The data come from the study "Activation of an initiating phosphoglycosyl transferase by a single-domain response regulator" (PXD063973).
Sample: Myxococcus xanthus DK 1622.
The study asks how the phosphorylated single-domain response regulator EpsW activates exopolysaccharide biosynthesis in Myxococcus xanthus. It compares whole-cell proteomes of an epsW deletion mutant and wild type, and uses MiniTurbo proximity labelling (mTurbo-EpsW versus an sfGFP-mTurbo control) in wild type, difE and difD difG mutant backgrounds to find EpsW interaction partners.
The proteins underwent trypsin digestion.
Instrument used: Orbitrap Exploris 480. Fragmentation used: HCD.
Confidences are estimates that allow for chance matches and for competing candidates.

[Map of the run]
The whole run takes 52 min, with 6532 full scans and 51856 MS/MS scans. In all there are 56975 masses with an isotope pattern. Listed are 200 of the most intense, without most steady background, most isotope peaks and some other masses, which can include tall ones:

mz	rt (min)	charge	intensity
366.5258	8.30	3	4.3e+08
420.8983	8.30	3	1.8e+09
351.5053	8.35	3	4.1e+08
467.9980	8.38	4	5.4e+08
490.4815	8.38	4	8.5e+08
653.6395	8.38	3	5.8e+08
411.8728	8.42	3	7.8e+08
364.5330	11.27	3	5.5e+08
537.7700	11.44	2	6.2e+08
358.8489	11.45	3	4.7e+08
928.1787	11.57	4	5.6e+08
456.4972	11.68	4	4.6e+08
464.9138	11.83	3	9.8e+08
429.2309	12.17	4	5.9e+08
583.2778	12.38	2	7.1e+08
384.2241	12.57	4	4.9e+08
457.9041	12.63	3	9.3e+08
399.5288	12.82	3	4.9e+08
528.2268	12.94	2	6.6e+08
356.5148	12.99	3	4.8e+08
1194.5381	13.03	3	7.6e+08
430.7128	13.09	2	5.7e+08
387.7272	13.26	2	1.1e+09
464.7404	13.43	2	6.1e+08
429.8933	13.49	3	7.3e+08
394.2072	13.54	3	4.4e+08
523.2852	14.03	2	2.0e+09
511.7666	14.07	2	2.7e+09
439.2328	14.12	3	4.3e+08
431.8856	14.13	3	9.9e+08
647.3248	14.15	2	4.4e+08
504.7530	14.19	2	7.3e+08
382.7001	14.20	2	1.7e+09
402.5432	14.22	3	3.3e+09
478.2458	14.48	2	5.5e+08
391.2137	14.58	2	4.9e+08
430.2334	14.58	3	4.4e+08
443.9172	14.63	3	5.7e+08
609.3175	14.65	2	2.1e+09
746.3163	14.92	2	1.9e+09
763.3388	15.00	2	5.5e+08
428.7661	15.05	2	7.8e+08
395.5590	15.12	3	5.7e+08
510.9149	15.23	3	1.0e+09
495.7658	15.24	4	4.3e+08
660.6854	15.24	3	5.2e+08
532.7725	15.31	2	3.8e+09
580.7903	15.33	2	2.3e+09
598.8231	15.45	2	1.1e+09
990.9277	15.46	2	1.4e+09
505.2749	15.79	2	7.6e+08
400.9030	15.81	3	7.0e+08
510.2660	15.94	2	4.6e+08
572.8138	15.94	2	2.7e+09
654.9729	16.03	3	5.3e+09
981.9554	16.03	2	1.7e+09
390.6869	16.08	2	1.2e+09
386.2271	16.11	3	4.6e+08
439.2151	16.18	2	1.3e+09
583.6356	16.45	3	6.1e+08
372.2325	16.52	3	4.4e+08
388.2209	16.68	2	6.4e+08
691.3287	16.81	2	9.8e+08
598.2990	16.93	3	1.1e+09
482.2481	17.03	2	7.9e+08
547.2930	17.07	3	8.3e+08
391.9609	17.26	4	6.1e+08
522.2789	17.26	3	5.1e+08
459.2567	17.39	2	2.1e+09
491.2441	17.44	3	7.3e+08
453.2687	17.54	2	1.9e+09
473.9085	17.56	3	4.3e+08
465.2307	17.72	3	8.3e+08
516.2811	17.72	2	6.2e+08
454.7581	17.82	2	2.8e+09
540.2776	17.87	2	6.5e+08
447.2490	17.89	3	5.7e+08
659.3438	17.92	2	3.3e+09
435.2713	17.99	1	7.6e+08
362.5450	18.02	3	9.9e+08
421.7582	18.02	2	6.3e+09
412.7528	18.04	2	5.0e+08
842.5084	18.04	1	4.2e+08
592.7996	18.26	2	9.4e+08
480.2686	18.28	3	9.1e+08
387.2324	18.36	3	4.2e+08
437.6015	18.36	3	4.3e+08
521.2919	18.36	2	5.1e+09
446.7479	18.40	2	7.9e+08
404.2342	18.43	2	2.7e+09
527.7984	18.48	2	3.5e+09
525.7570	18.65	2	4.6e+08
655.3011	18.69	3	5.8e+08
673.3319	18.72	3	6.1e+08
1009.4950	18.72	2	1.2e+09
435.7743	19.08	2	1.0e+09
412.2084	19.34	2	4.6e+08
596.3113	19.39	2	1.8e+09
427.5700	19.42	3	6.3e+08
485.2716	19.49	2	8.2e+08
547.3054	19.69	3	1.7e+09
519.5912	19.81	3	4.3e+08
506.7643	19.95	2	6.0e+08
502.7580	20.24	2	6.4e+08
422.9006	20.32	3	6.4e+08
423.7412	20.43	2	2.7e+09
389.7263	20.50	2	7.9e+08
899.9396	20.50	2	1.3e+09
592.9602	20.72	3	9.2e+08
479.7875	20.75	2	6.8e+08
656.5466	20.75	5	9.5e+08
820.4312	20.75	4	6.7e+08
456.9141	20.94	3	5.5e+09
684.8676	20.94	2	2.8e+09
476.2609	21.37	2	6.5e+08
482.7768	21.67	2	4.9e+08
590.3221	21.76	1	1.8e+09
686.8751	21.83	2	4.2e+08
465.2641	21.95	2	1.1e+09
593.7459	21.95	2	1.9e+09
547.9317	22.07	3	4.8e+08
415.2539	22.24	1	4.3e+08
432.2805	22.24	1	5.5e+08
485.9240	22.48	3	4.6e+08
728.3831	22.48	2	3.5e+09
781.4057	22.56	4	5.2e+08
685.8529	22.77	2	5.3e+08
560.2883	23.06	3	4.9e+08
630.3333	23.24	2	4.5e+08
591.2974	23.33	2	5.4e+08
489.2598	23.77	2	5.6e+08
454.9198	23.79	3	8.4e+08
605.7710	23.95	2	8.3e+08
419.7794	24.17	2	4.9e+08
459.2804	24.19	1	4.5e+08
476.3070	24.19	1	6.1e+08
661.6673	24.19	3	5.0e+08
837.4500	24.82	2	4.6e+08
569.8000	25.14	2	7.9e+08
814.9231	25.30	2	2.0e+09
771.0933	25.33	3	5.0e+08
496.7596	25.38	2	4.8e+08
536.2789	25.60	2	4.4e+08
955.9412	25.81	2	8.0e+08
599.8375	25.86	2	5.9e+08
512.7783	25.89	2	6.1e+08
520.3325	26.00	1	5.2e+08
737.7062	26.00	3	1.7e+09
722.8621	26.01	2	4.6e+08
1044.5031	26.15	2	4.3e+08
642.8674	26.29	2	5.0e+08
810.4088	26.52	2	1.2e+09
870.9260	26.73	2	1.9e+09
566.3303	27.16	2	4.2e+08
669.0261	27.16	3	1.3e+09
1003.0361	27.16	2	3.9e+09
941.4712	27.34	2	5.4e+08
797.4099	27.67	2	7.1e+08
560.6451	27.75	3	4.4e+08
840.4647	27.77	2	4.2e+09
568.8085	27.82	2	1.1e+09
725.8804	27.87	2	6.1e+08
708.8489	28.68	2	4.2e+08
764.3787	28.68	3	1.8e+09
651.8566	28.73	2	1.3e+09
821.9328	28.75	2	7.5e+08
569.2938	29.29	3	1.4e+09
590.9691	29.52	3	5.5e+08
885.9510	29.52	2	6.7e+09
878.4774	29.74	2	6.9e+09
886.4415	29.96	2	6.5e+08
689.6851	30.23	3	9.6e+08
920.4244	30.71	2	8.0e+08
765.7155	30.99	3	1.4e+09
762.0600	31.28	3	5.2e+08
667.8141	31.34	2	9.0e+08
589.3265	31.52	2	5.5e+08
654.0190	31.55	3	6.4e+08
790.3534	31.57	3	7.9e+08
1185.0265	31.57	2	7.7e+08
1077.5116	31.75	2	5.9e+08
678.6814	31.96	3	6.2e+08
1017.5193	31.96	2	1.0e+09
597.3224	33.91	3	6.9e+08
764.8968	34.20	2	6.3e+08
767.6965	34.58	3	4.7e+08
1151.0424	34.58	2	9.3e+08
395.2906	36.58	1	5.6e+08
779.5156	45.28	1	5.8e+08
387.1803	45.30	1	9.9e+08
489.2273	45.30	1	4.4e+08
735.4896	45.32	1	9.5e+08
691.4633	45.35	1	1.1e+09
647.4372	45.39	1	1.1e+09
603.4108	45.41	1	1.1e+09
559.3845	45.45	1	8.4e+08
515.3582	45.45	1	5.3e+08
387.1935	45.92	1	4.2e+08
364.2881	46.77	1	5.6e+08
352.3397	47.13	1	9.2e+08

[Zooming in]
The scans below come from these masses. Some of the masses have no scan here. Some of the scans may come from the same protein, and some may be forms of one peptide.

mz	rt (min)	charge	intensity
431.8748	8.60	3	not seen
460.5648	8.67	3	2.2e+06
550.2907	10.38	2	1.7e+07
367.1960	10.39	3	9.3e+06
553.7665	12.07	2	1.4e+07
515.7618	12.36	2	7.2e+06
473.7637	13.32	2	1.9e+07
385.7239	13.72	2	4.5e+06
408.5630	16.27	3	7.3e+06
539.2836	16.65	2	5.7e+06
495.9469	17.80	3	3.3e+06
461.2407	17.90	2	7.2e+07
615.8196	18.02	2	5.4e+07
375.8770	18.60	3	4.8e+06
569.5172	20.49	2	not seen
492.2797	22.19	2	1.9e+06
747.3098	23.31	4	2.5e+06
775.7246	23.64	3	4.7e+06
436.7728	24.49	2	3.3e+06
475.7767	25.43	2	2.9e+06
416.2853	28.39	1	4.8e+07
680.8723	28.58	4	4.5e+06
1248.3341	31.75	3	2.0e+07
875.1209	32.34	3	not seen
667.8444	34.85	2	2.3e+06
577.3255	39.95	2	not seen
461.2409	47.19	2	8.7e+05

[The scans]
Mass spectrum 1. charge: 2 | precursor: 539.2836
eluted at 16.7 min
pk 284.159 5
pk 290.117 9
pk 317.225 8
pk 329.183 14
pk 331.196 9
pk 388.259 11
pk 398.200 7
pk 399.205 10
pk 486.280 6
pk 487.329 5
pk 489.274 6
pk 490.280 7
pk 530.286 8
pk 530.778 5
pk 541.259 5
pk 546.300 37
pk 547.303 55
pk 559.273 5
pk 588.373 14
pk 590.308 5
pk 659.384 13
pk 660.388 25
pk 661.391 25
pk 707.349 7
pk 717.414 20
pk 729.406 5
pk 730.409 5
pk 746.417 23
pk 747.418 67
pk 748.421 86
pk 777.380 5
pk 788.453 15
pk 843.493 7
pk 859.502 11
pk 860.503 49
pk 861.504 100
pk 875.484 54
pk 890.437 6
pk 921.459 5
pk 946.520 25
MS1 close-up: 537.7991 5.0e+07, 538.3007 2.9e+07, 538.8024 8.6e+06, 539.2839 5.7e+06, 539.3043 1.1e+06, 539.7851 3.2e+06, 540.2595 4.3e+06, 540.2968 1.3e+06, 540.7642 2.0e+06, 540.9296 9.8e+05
Explained peaks:
- y5, 487.329
- y6, 588.373
- y7, 717.414
- y9, 875.484
- y10, 946.520
- precursor-H2O++, 530.286
- precursor-NH3++, 530.778
Possible identities:
* MATGETGIIGK (confidence 99%)
Protein: Bactofilin BacN (bacN, Q1D3H0)
Probable second peptide in the scan: SQLSLGTAAAR [z=2] - b3 329.183, y6 546.300, y7 659.384, y8 746.417, y9 859.502

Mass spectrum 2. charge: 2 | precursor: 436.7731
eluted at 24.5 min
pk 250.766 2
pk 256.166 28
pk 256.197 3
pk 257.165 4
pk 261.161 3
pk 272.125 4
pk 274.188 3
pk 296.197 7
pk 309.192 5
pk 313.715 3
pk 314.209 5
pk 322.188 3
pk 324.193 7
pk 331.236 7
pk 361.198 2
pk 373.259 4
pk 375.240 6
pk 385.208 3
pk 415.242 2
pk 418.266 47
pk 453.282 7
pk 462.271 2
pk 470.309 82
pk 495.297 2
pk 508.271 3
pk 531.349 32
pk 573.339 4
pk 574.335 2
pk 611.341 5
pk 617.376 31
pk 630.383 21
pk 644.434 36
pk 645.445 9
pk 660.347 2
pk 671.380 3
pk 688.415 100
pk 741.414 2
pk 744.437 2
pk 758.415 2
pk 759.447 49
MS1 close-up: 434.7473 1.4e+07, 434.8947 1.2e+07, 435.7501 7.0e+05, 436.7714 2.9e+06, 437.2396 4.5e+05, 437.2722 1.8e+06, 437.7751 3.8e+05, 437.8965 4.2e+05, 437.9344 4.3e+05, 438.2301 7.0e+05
Explained peaks:
- y2, 274.188
- y3, 373.259
- y4, 470.309
- y5, 617.376
- y5++, 309.192
- y6, 688.415
- y7, 759.447
- b3, 256.166
- y2-NH3, 257.165
- y4-NH3, 453.282
- internal-PVV, 296.197
Possible identities:
* LAAFPVVR (confidence 99%)
Protein: Iron-sulfur cluster-binding protein, Rieske family (MXAN_6572, Q1CY29)

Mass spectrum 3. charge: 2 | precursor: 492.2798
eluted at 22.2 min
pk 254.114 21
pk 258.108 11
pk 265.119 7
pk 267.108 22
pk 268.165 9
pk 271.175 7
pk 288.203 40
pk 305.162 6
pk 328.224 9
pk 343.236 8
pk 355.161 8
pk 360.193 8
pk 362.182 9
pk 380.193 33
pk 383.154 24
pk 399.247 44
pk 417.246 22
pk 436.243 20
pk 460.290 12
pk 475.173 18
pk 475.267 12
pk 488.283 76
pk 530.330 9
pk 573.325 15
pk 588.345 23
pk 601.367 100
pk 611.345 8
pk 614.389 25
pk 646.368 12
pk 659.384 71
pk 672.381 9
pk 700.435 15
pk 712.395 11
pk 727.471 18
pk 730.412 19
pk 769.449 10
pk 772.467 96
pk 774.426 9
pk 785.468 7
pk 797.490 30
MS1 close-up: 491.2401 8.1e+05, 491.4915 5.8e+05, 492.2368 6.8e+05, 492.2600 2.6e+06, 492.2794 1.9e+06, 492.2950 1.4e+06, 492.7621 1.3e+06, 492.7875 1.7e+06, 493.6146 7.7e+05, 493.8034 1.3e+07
Explained peaks:
- y2, 288.203
- y3, 417.246
- y4, 530.330
- y5, 601.367
- y6, 700.435
- y7, 797.490
- y7++, 399.247
- y2-NH3, 271.175
- internal-PVA, 268.165
Possible identities:
* GEPVALELR (confidence 98%)
Protein: isochorismate synthase (MXAN_3527, Q1D6K2)

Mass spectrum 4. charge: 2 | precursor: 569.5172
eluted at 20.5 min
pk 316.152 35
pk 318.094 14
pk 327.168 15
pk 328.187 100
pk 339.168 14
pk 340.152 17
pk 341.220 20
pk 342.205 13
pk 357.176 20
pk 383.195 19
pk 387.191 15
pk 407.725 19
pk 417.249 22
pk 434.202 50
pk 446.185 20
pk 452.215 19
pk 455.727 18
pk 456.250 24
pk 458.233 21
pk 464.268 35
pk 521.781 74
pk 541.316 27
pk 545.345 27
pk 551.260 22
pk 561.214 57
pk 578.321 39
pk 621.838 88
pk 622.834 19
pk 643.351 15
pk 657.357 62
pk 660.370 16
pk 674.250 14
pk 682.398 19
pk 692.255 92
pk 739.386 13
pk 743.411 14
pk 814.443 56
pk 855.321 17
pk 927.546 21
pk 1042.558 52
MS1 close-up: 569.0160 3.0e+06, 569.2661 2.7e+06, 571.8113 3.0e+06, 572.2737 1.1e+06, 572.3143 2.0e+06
Explained peaks: none
Possible identities: not identified

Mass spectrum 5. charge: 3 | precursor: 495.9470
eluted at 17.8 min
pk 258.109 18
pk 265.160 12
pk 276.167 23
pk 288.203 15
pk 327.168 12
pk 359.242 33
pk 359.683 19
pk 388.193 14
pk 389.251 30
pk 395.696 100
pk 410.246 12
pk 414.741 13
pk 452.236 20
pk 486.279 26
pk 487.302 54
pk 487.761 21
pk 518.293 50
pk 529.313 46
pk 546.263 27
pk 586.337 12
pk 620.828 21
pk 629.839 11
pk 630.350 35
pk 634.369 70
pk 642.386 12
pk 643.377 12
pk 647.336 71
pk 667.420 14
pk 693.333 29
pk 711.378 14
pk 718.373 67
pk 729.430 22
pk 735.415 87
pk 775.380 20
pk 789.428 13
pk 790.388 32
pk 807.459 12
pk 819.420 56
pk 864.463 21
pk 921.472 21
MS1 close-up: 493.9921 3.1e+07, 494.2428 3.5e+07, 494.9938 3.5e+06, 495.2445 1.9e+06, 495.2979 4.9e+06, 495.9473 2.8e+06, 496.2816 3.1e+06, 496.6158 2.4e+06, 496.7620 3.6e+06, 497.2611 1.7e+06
Explained peaks:
- y2, 276.167
- y3, 389.251
- y4, 518.293
- y5, 647.336
- y6, 718.373
- y7, 819.420
- y12++, 629.839
- b7, 667.420
- y12-H2O++, 620.828
- internal-PGAT, 327.168
Possible identities:
* VKPGATLTAEELTR (confidence 99%)
Protein: AMP-binding enzyme (MXAN_1573, Q1DBZ8)
Probable second peptide in the scan: AGETFQALR [z=2] - b3 258.109, y2 288.203, y3 359.242, y4 487.302, y5 634.369, y6 735.415, y7 864.463

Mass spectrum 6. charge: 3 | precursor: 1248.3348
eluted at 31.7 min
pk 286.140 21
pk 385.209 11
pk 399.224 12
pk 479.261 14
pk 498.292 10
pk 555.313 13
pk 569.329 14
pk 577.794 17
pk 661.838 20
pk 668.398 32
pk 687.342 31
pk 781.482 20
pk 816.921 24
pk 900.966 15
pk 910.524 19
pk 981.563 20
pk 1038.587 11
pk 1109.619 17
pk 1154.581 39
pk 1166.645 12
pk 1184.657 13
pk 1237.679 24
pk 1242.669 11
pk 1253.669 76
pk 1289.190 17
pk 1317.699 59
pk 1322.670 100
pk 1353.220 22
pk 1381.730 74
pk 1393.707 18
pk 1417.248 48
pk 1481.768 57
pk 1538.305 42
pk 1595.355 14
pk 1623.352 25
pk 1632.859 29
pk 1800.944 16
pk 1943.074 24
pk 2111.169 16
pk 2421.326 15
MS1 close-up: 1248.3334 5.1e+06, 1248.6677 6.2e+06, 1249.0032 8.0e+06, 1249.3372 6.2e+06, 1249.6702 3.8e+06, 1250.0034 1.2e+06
Explained peaks: none
Possible identities: not identified

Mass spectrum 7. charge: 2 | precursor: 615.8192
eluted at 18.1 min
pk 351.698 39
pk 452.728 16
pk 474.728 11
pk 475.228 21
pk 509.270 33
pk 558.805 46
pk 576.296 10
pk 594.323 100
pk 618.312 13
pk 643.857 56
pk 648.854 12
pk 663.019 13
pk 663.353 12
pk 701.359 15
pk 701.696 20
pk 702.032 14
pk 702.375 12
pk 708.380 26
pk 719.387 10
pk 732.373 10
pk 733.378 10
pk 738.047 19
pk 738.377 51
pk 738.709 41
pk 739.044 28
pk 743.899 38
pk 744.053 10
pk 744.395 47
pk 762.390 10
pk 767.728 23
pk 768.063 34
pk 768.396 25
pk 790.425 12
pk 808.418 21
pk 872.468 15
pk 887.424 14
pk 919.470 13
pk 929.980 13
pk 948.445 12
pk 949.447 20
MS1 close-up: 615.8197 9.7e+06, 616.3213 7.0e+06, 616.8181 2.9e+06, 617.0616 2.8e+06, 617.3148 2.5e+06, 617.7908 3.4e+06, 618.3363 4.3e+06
Explained peaks: none
Possible identities: no peptide assigned

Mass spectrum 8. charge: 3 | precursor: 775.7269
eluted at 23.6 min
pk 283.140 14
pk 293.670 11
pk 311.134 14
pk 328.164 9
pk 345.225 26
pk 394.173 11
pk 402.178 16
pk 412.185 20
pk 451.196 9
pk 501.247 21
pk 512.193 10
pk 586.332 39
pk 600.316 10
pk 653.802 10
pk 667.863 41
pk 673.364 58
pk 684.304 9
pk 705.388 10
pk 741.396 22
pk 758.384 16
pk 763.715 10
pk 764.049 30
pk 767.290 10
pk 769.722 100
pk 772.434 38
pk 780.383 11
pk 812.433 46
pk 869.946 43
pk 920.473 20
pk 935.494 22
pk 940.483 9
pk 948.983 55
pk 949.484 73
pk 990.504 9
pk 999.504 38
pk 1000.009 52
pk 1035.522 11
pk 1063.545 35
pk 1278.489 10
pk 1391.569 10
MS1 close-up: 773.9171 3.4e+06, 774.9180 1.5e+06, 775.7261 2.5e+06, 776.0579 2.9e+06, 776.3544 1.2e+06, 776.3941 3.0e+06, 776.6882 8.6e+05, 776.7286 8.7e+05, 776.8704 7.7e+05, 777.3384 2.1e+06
Explained peaks: none
Possible identities: unassigned

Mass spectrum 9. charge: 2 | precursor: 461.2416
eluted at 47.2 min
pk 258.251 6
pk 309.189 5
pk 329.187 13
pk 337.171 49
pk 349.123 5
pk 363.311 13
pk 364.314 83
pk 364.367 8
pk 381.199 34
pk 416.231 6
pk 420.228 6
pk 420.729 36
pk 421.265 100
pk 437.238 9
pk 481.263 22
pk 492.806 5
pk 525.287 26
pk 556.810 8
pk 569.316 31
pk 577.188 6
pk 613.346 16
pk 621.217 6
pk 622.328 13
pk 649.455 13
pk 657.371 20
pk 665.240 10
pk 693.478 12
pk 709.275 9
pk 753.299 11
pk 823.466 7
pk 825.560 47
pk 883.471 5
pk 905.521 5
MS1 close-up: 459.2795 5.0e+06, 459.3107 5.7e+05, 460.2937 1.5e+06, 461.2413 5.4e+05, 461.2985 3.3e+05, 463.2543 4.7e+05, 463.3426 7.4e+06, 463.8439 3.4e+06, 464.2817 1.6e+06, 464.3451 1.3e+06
Explained peaks: none
Possible identities: unassigned

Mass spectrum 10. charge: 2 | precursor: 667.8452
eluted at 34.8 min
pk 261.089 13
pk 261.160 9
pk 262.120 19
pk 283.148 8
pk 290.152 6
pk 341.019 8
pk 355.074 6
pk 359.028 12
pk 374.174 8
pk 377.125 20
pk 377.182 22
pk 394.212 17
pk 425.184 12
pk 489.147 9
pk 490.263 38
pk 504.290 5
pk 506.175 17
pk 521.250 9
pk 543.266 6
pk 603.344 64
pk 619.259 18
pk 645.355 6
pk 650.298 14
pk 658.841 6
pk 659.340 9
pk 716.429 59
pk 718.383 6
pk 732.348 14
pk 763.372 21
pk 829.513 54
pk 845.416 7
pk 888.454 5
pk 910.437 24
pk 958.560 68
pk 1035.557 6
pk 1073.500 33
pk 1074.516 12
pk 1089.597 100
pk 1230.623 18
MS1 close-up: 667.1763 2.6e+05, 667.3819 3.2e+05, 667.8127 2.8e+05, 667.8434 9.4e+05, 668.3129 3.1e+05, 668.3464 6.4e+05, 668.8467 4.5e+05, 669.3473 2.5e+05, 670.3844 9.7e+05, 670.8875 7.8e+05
Explained peaks:
- y3, 377.182
- y4, 490.263
- y5, 603.344
- y6, 716.429
- y7, 829.513
- y8, 958.560
- y9, 1089.597
- b3, 377.125
- b4, 506.175
- b5, 619.259
- b6, 732.348
- b7, 845.416
- b4-NH3, 489.147
- precursor-H2O++, 658.841
- precursor-NH3++, 659.340
- internal-ME, 261.089
- internal-MEL, 374.174
Possible identities:
* NMMELILISDR (confidence 95%)
Protein: Immunity MXAN-0049 protein domain-containing protein (MXAN_1308, Q1DCQ8)

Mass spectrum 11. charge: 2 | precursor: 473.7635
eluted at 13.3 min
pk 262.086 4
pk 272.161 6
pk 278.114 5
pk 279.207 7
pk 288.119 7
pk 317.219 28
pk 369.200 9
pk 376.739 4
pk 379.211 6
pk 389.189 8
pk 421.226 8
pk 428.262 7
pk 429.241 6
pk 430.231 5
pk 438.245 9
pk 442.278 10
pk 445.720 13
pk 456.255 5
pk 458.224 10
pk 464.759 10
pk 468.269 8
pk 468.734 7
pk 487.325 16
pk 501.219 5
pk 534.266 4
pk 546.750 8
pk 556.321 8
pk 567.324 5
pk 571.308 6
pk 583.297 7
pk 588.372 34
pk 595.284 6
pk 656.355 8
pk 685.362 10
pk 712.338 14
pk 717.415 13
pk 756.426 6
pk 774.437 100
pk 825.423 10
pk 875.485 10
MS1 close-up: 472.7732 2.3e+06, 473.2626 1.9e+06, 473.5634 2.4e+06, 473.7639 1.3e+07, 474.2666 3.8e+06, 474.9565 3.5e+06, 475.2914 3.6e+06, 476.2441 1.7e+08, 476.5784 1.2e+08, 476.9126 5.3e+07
Against scan 1, the neutral mass is about 131.04 Da lighter. Recurring here: that scan's y5, y6, y7 and y9.
Explained peaks:
- y3, 317.219
- y5, 487.325
- y6, 588.372
- y7, 717.415
- y8, 774.437
- y9, 875.485
- y9++, 438.245
- y8-H2O, 756.426
- y8-NH3++, 379.211
- y9-H2O++, 429.241
- precursor-H2O++, 464.759
- internal-TGI, 272.161
- internal-TGE, 288.119
Possible identities:
* ATGETGIIGK (confidence 99%)
Protein: Bactofilin BacN (bacN, Q1D3H0)
Probable second peptide in the scan: STYNQLEDVHGR [z=3] - y3 369.200, y4 468.269, y5 583.297, y6 712.338, y7 825.423

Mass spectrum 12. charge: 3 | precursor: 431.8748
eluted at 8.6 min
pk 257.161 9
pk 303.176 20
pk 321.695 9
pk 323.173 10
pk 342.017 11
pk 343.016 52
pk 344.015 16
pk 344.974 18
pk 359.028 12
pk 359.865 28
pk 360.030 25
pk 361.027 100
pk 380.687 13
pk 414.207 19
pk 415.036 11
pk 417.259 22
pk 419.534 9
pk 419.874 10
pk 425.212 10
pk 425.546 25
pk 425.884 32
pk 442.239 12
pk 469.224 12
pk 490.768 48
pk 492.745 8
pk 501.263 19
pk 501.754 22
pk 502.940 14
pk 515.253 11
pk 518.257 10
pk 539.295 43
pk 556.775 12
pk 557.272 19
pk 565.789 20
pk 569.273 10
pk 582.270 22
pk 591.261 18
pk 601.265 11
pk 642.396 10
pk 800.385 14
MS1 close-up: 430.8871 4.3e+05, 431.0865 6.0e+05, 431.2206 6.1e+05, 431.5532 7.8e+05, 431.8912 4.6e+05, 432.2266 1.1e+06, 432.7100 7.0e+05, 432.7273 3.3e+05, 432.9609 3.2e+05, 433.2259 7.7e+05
Explained peaks: none
Possible identities: unassigned

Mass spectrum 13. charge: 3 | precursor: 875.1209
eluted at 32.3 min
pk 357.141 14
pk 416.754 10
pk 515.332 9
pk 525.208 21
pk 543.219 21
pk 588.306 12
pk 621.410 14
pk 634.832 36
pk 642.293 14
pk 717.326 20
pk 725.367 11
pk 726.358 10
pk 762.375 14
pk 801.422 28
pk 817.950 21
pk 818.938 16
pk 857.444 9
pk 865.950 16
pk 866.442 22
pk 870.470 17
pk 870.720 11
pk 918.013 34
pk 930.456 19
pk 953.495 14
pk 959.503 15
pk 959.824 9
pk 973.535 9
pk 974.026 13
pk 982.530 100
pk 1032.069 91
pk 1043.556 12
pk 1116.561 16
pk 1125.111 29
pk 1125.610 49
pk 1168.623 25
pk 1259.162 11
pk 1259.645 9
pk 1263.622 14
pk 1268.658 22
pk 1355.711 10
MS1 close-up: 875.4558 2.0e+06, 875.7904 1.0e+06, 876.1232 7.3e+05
Explained peaks:
- y4, 515.332
- y7, 801.422
- y8, 930.456
- y9, 1043.556
- y12, 1268.658
- y12++, 634.832
- y15++, 817.950
- y17++, 918.013
- y18++, 982.530
- y19++, 1032.069
- y20++, 1125.111
- y21++, 1168.623
- b12, 1355.711
- y18-H2O++, 973.535
- y18-NH3++, 974.026
- b4-H2O, 357.141
- b5-H2O, 543.219
- b6-H2O, 642.293
- y20++ 13C, 1125.610
Possible identities:
* EGTSWVESLRPLPGALEGNDQVLR (confidence 90%)
Protein: WD domain G-beta repeat protein (MXAN_1658, Q1DBR3)

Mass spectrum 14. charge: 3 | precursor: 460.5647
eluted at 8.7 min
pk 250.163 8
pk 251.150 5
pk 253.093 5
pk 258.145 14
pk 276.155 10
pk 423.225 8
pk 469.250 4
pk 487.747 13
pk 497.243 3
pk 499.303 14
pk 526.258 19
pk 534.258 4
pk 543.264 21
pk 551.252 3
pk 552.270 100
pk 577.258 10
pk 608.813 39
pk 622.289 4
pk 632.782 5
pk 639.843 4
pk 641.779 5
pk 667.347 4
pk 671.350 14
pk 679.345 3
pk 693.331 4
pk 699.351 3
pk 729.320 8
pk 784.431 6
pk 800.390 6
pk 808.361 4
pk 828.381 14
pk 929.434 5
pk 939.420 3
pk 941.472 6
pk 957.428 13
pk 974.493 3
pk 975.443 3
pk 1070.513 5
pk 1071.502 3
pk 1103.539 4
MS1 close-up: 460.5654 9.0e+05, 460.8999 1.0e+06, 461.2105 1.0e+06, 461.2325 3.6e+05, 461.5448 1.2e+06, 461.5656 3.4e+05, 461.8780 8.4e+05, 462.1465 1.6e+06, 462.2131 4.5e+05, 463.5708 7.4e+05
Explained peaks:
- y2, 276.155
- y7++, 423.225
- y8, 974.493
- y8++, 487.747
- y9, 1103.539
- y9++, 552.270
- y10++, 608.813
- y2-H2O, 258.145
- y9-H2O++, 543.264
Possible identities:
* YIEENREAVEK (confidence 99%)
Protein: Uncharacterized protein (MXAN_7507, Q1CVG3)

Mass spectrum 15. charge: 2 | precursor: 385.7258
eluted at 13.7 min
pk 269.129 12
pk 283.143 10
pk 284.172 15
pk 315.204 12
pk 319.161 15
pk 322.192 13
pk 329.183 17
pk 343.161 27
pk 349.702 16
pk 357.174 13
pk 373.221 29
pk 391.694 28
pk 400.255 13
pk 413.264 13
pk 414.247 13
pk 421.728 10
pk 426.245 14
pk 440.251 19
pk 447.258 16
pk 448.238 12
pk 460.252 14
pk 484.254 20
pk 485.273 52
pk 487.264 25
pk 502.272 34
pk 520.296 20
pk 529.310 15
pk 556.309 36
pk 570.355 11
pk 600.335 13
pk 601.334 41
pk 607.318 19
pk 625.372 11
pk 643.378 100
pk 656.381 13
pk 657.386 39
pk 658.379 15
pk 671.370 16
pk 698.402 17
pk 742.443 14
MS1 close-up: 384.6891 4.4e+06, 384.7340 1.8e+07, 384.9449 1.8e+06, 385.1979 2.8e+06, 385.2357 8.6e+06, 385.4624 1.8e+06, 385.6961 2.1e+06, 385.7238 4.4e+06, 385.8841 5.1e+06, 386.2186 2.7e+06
Explained peaks:
- y3, 315.204
- y6, 600.335
- y7, 671.370
- b4, 343.161
Possible identities:
* VAGDIKAP (confidence 75%)
Protein: Bactofilin BacN (bacN, Q1D3H0), if the peptide is right

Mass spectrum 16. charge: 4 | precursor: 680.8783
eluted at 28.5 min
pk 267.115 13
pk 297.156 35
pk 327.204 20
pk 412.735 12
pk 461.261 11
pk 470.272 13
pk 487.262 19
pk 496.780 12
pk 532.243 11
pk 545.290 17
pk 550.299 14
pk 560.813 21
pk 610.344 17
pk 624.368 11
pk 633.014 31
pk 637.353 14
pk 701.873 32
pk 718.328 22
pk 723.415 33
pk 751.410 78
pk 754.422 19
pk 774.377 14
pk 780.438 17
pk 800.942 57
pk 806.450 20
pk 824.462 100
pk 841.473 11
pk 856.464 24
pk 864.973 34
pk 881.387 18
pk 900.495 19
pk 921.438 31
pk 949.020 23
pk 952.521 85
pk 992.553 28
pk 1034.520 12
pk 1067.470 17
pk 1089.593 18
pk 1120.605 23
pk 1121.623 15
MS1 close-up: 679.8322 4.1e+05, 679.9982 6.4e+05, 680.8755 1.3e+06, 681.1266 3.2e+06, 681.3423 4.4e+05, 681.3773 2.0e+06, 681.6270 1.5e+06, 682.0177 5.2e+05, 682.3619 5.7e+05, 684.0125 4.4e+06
Explained peaks:
- y5, 487.262
- y8, 754.422
- y10, 952.521
- y11++, 545.290
- y13++, 637.353
- y14++, 701.873
- y15++, 751.410
- y16++, 800.942
- y17++, 864.973
- y18++, 900.495
- y19++, 949.020
- y19+++, 633.014
- b4, 470.272
- b7, 723.415
- b8, 824.462
- b8++, 412.735
- b9++, 461.261
- b10, 992.553
- b10++, 496.780
- b11, 1120.605
- b11++, 560.813
- b12++, 610.344
- y17-NH3++, 856.464
- b5-NH3, 550.299
- b8-H2O, 806.450
- internal-PAQ, 297.156
Possible identities:
* AELRPGVTPAQVVEALHPTPAVGGTPR (confidence 99%)
Protein: isochorismate synthase (MXAN_3527, Q1D6K2)
Probable second peptide in the scan: VNLLFVNDAEAR [z=2] - b3 327.204, y7 774.377, y8 921.438, y9 1034.520

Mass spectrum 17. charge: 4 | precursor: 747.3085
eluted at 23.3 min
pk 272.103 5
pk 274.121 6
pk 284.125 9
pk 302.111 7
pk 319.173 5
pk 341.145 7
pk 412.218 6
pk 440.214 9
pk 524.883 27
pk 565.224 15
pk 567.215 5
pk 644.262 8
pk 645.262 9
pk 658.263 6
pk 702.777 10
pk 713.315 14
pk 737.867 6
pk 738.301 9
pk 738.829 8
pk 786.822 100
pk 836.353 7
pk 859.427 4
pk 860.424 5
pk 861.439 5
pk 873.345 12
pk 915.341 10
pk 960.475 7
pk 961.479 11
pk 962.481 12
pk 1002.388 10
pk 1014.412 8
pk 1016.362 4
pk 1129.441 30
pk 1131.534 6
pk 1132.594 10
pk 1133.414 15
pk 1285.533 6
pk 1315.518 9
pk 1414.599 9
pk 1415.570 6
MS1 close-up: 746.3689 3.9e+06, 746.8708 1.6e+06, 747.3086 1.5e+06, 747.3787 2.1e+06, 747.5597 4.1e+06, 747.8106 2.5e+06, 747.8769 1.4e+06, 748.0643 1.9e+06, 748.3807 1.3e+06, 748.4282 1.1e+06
Explained peaks:
- y3, 319.173
- y6, 713.315
- y7, 873.345
- y8, 1002.388
- y9++, 567.215
- y11++, 645.262
- y12++, 702.777
- y13++, 738.301
- y14++, 786.822
- y14+++, 524.883
- y15++, 836.353
- b2, 274.121
- b8, 915.341
- b9, 1014.412
- b10, 1129.441
- b10++, 565.224
- b11, 1315.518
- b11++, 658.263
- b12, 1414.599
- internal-PAD, 284.125
- internal-DW, 302.111
- internal-PADG, 341.145
- internal-PADGV, 440.214
Possible identities:
* IC[Carbamidomethyl]THGDC[Carbamidomethyl]AVDWVPADGVMEC[Carbamidomethyl]PC[Carbamidomethyl]HGSR (confidence 99%)
Protein: Iron-sulfur cluster-binding protein, Rieske family (MXAN_6572, Q1CY29)

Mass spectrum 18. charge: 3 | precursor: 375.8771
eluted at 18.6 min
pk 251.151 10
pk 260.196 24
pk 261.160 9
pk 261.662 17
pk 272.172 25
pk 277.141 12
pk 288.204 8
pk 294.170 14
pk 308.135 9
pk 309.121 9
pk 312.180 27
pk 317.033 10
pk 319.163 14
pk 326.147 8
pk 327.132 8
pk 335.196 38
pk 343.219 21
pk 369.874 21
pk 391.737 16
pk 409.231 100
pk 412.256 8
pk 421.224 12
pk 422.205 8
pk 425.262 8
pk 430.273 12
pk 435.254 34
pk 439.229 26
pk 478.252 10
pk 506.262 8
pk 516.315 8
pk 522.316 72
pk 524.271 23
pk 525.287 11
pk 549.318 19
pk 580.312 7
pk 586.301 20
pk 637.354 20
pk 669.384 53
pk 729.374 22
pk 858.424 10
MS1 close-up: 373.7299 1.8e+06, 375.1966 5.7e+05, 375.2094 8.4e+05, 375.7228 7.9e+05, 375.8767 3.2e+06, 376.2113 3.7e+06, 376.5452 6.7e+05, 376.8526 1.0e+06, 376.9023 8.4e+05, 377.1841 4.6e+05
Explained peaks:
- y2, 272.172
- y3, 409.231
- y4, 522.316
- y4++, 261.662
- y5, 669.384
- y5++, 335.196
- y6++, 391.737
- y7++, 435.254
- b4-H2O, 326.147
- b4-NH3, 327.132
- b5-H2O, 439.229
- b6-H2O, 586.301
- precursor-H2O+++, 369.874
- internal-IH, 251.151
- internal-LF, 261.160
- internal-HR, 294.170
Possible identities:
* QGASLFIHRP (confidence 99%)
Protein: Iron-sulfur cluster-binding protein, Rieske family (MXAN_6572, Q1CY29)

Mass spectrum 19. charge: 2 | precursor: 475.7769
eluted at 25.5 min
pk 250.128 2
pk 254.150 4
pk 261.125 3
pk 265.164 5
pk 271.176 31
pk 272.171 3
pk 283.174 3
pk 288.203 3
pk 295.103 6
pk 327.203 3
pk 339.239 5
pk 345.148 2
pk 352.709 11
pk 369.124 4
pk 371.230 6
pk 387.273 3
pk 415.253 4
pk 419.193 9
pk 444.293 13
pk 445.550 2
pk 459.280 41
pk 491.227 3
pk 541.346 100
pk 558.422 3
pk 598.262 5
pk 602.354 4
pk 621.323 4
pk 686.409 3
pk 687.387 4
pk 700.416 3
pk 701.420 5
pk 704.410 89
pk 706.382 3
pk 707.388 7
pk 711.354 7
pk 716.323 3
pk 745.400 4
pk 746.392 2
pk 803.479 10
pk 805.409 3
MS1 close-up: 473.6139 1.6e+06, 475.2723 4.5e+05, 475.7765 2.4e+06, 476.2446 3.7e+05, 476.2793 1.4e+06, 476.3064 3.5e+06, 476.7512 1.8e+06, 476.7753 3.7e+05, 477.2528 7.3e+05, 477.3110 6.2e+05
Explained peaks:
- y2, 288.203
- y3, 387.273
- y4, 444.293
- y5, 541.346
- y5++, 271.176
- y6, 704.410
- y6++, 352.709
- y7, 803.479
- y6-NH3, 687.387
- internal-PGV, 254.150
- internal-YP, 261.125
Possible identities:
* FVYPGVLR (confidence 99%)
Protein: Uncharacterized protein (MXAN_7507, Q1CVG3)

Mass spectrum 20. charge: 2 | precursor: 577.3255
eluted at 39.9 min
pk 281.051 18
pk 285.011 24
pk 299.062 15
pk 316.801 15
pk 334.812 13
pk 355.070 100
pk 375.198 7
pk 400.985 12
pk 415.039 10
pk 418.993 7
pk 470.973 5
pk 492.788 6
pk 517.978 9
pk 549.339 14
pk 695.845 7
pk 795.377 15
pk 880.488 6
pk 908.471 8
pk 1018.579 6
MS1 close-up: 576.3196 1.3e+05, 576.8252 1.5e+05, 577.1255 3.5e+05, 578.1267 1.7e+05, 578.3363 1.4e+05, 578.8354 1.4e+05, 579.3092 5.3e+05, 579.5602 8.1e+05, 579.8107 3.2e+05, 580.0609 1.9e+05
Explained peaks: none
Possible identities: no peptide assigned

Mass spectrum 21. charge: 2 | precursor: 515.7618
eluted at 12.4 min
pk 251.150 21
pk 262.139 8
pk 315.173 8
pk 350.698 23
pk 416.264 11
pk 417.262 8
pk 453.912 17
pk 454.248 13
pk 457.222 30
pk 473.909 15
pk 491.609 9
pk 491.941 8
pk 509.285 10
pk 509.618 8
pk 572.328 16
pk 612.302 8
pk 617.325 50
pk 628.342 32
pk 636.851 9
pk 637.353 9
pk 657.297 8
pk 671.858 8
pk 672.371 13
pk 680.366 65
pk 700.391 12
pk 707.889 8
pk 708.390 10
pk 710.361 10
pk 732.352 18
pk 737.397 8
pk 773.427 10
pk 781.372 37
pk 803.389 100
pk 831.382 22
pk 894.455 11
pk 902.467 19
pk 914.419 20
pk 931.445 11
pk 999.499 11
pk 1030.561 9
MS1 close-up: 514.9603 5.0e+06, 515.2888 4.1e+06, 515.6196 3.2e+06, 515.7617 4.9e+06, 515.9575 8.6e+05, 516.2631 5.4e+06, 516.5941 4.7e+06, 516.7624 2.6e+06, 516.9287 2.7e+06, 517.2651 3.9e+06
Explained peaks:
- y5, 617.325
- y6, 732.352
- y7, 803.389
- y8, 931.445
- y8-NH3, 914.419
- y8-H2O++, 457.222
- b7-NH3, 737.397
Possible identities:
* VQADIRAEE (confidence 99%)
Protein: Bactofilin BacN (bacN, Q1D3H0)

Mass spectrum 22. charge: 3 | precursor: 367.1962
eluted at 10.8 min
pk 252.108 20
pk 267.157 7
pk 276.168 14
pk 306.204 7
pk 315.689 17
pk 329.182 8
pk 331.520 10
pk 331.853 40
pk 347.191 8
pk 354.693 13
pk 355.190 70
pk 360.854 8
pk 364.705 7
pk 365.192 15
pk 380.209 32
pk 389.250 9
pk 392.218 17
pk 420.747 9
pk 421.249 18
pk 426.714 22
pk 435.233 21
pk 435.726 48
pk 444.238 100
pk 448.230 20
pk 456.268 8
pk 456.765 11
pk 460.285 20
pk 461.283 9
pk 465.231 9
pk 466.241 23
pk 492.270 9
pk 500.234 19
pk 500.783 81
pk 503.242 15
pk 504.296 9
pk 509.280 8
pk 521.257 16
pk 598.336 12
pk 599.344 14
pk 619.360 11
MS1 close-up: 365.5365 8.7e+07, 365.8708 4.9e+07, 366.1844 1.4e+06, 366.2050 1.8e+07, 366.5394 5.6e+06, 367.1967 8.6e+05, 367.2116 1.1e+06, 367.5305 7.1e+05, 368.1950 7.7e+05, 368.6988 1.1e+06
Explained peaks:
- y4, 392.218
- y5, 521.257
- y9+++, 329.182
- b2, 252.108
- b3, 365.192
- b4, 466.241
- b6++, 354.693
- y5-H2O, 503.242
- b4-H2O, 448.230
Possible identities:
* NHLTIESTGK (confidence 99%)
Protein: Bactofilin BacN (bacN, Q1D3H0)

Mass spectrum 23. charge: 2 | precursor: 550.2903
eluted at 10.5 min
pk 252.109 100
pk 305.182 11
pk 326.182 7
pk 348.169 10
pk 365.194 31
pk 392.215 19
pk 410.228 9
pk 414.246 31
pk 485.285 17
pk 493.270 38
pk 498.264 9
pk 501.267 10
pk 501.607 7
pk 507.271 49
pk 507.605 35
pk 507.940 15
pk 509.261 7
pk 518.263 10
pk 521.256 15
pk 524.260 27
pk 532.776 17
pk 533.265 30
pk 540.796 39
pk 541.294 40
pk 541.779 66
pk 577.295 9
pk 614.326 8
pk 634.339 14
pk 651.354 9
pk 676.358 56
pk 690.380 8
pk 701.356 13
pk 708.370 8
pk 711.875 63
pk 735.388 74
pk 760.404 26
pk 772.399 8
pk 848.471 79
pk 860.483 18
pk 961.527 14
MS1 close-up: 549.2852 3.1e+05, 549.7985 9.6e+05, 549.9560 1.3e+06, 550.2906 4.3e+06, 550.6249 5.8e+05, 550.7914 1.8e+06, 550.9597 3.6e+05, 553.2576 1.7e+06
Same neutral mass as scan 22, at another charge and at about the same time. Recurring here: scan 22's b2, b3, y4 and y5.
Explained peaks:
- y3, 305.182
- y4, 392.215
- y5, 521.256
- y6, 634.339
- y7, 735.388
- y8, 848.471
- y9++, 493.270
- b2, 252.109
- b3, 365.194
- b6, 708.370
- b3-NH3, 348.169
- precursor-NH3++, 541.779
Possible identities:
* NHLTIESTGK (confidence 99%)
Protein: Bactofilin BacN (bacN, Q1D3H0)
Probable second peptide in the scan: HTGIIGTTGGGK [z=2] - y7 577.295, y8 690.380, y10 860.483, y11 961.527

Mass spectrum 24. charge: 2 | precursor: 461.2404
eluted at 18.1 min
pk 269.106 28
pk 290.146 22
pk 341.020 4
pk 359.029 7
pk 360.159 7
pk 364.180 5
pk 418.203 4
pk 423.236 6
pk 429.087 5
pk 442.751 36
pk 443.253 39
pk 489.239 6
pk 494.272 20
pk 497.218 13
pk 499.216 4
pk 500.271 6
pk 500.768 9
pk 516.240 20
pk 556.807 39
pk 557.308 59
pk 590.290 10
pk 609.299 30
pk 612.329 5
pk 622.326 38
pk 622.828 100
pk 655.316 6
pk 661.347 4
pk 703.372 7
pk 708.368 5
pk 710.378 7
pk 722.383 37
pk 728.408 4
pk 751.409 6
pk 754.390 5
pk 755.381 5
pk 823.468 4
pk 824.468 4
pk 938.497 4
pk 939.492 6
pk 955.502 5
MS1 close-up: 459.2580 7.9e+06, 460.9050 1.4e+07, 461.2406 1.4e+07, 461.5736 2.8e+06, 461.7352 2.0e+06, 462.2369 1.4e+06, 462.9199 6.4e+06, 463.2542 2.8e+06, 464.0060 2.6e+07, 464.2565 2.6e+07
Explained peaks:
- y4, 418.203
- y5, 489.239
- y6, 590.290
- y7, 703.372
- b6-H2O, 557.308
Possible identities:
* FALTAAN[Deamidated]GR (confidence 55%)
Protein: WD domain G-beta repeat protein (MXAN_1658, Q1DBR3), if the peptide is right

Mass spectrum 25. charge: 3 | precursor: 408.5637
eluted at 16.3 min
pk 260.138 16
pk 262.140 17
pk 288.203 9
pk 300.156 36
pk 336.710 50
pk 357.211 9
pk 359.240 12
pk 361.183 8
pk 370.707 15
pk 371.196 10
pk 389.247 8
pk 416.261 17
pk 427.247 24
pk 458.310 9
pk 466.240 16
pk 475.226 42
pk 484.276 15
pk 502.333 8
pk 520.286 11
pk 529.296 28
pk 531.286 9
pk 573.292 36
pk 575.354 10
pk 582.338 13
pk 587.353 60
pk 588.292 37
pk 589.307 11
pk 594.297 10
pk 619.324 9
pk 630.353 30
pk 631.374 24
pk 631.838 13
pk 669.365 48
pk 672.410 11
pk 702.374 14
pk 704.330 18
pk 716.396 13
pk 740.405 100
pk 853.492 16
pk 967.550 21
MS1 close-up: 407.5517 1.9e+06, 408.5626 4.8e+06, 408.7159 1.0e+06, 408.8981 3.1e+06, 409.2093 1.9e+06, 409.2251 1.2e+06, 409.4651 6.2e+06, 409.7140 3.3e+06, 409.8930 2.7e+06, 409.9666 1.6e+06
Explained peaks:
- y5, 582.338
- y6, 669.365
- y7, 740.405
- y7++, 370.707
- y8, 853.492
- y8++, 427.247
- y10++, 520.286
- b3, 300.156
- b4, 371.196
- b5, 484.276
Possible identities:
* ALDAIASGHLQK (confidence 99%)
Protein: isochorismate synthase (MXAN_3527, Q1D6K2)

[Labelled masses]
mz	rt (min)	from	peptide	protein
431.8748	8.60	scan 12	unlabelled	-
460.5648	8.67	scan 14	YIEENREAVEK	Uncharacterized protein (Q1CVG3)
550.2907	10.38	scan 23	NHLTIESTGK	bacN
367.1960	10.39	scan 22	NHLTIESTGK	bacN
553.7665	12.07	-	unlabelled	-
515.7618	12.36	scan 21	VQADIRAEE	bacN
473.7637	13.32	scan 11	ATGETGIIGK	bacN
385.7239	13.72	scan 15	VAGDIKAP (uncertain)	bacN, if the peptide is right
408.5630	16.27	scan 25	ALDAIASGHLQK	isochorismate synthase (Q1D6K2)
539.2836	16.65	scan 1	MATGETGIIGK	bacN
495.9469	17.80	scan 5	VKPGATLTAEELTR	AMP-binding enzyme (Q1DBZ8)
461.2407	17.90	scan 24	FALTAAN[Deamidated]GR (uncertain)	WD domain G-beta repeat protein (Q1DBR3), if the peptide is right
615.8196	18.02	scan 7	unlabelled	-
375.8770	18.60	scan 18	QGASLFIHRP	Iron-sulfur cluster-binding protein, Rieske family (Q1CY29)
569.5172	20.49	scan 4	unlabelled	-
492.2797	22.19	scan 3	GEPVALELR	isochorismate synthase (Q1D6K2)
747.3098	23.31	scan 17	IC[Carbamidomethyl]THGDC[Carbamidomethyl]AVDWVPADGVMEC[Carbamidomethyl]PC[Carbamidomethyl]HGSR	Iron-sulfur cluster-binding protein, Rieske family (Q1CY29)
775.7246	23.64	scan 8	unlabelled	-
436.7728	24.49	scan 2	LAAFPVVR	Iron-sulfur cluster-binding protein, Rieske family (Q1CY29)
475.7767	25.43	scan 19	FVYPGVLR	Uncharacterized protein (Q1CVG3)
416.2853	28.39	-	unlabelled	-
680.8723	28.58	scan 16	AELRPGVTPAQVVEALHPTPAVGGTPR	isochorismate synthase (Q1D6K2)
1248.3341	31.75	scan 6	unlabelled	-
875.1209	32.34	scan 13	EGTSWVESLRPLPGALEGNDQVLR	WD domain G-beta repeat protein (Q1DBR3)
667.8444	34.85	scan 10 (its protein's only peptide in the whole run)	NMMELILISDR	Immunity MXAN-0049 protein domain-containing protein (Q1DCQ8) (rests on one peptide)
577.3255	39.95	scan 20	unlabelled	-
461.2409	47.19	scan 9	unlabelled	-

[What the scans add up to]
- Scans 1, 11, 21, 22 and 23: 4 peptides of Bactofilin BacN (bacN, Q1D3H0). These scans cover residues 1-11 and 39-57 of its 113 residues. Scan 15 may belong here too.
- Scans 2, 17 and 18: 3 peptides of Iron-sulfur cluster-binding protein, Rieske family (MXAN_6572, Q1CY29). These scans cover residues 104-129 and 145-162 of its 163 residues.
- Scans 3, 16 and 25: 3 peptides of isochorismate synthase (MXAN_3527, Q1D6K2). These scans cover residues 164-172, 185-196 and 324-350 of its 436 residues.
- Scans 14 and 19: 2 peptides of Uncharacterized protein (MXAN_7507, Q1CVG3). These scans cover residues 34-41 and 53-63 of its 75 residues.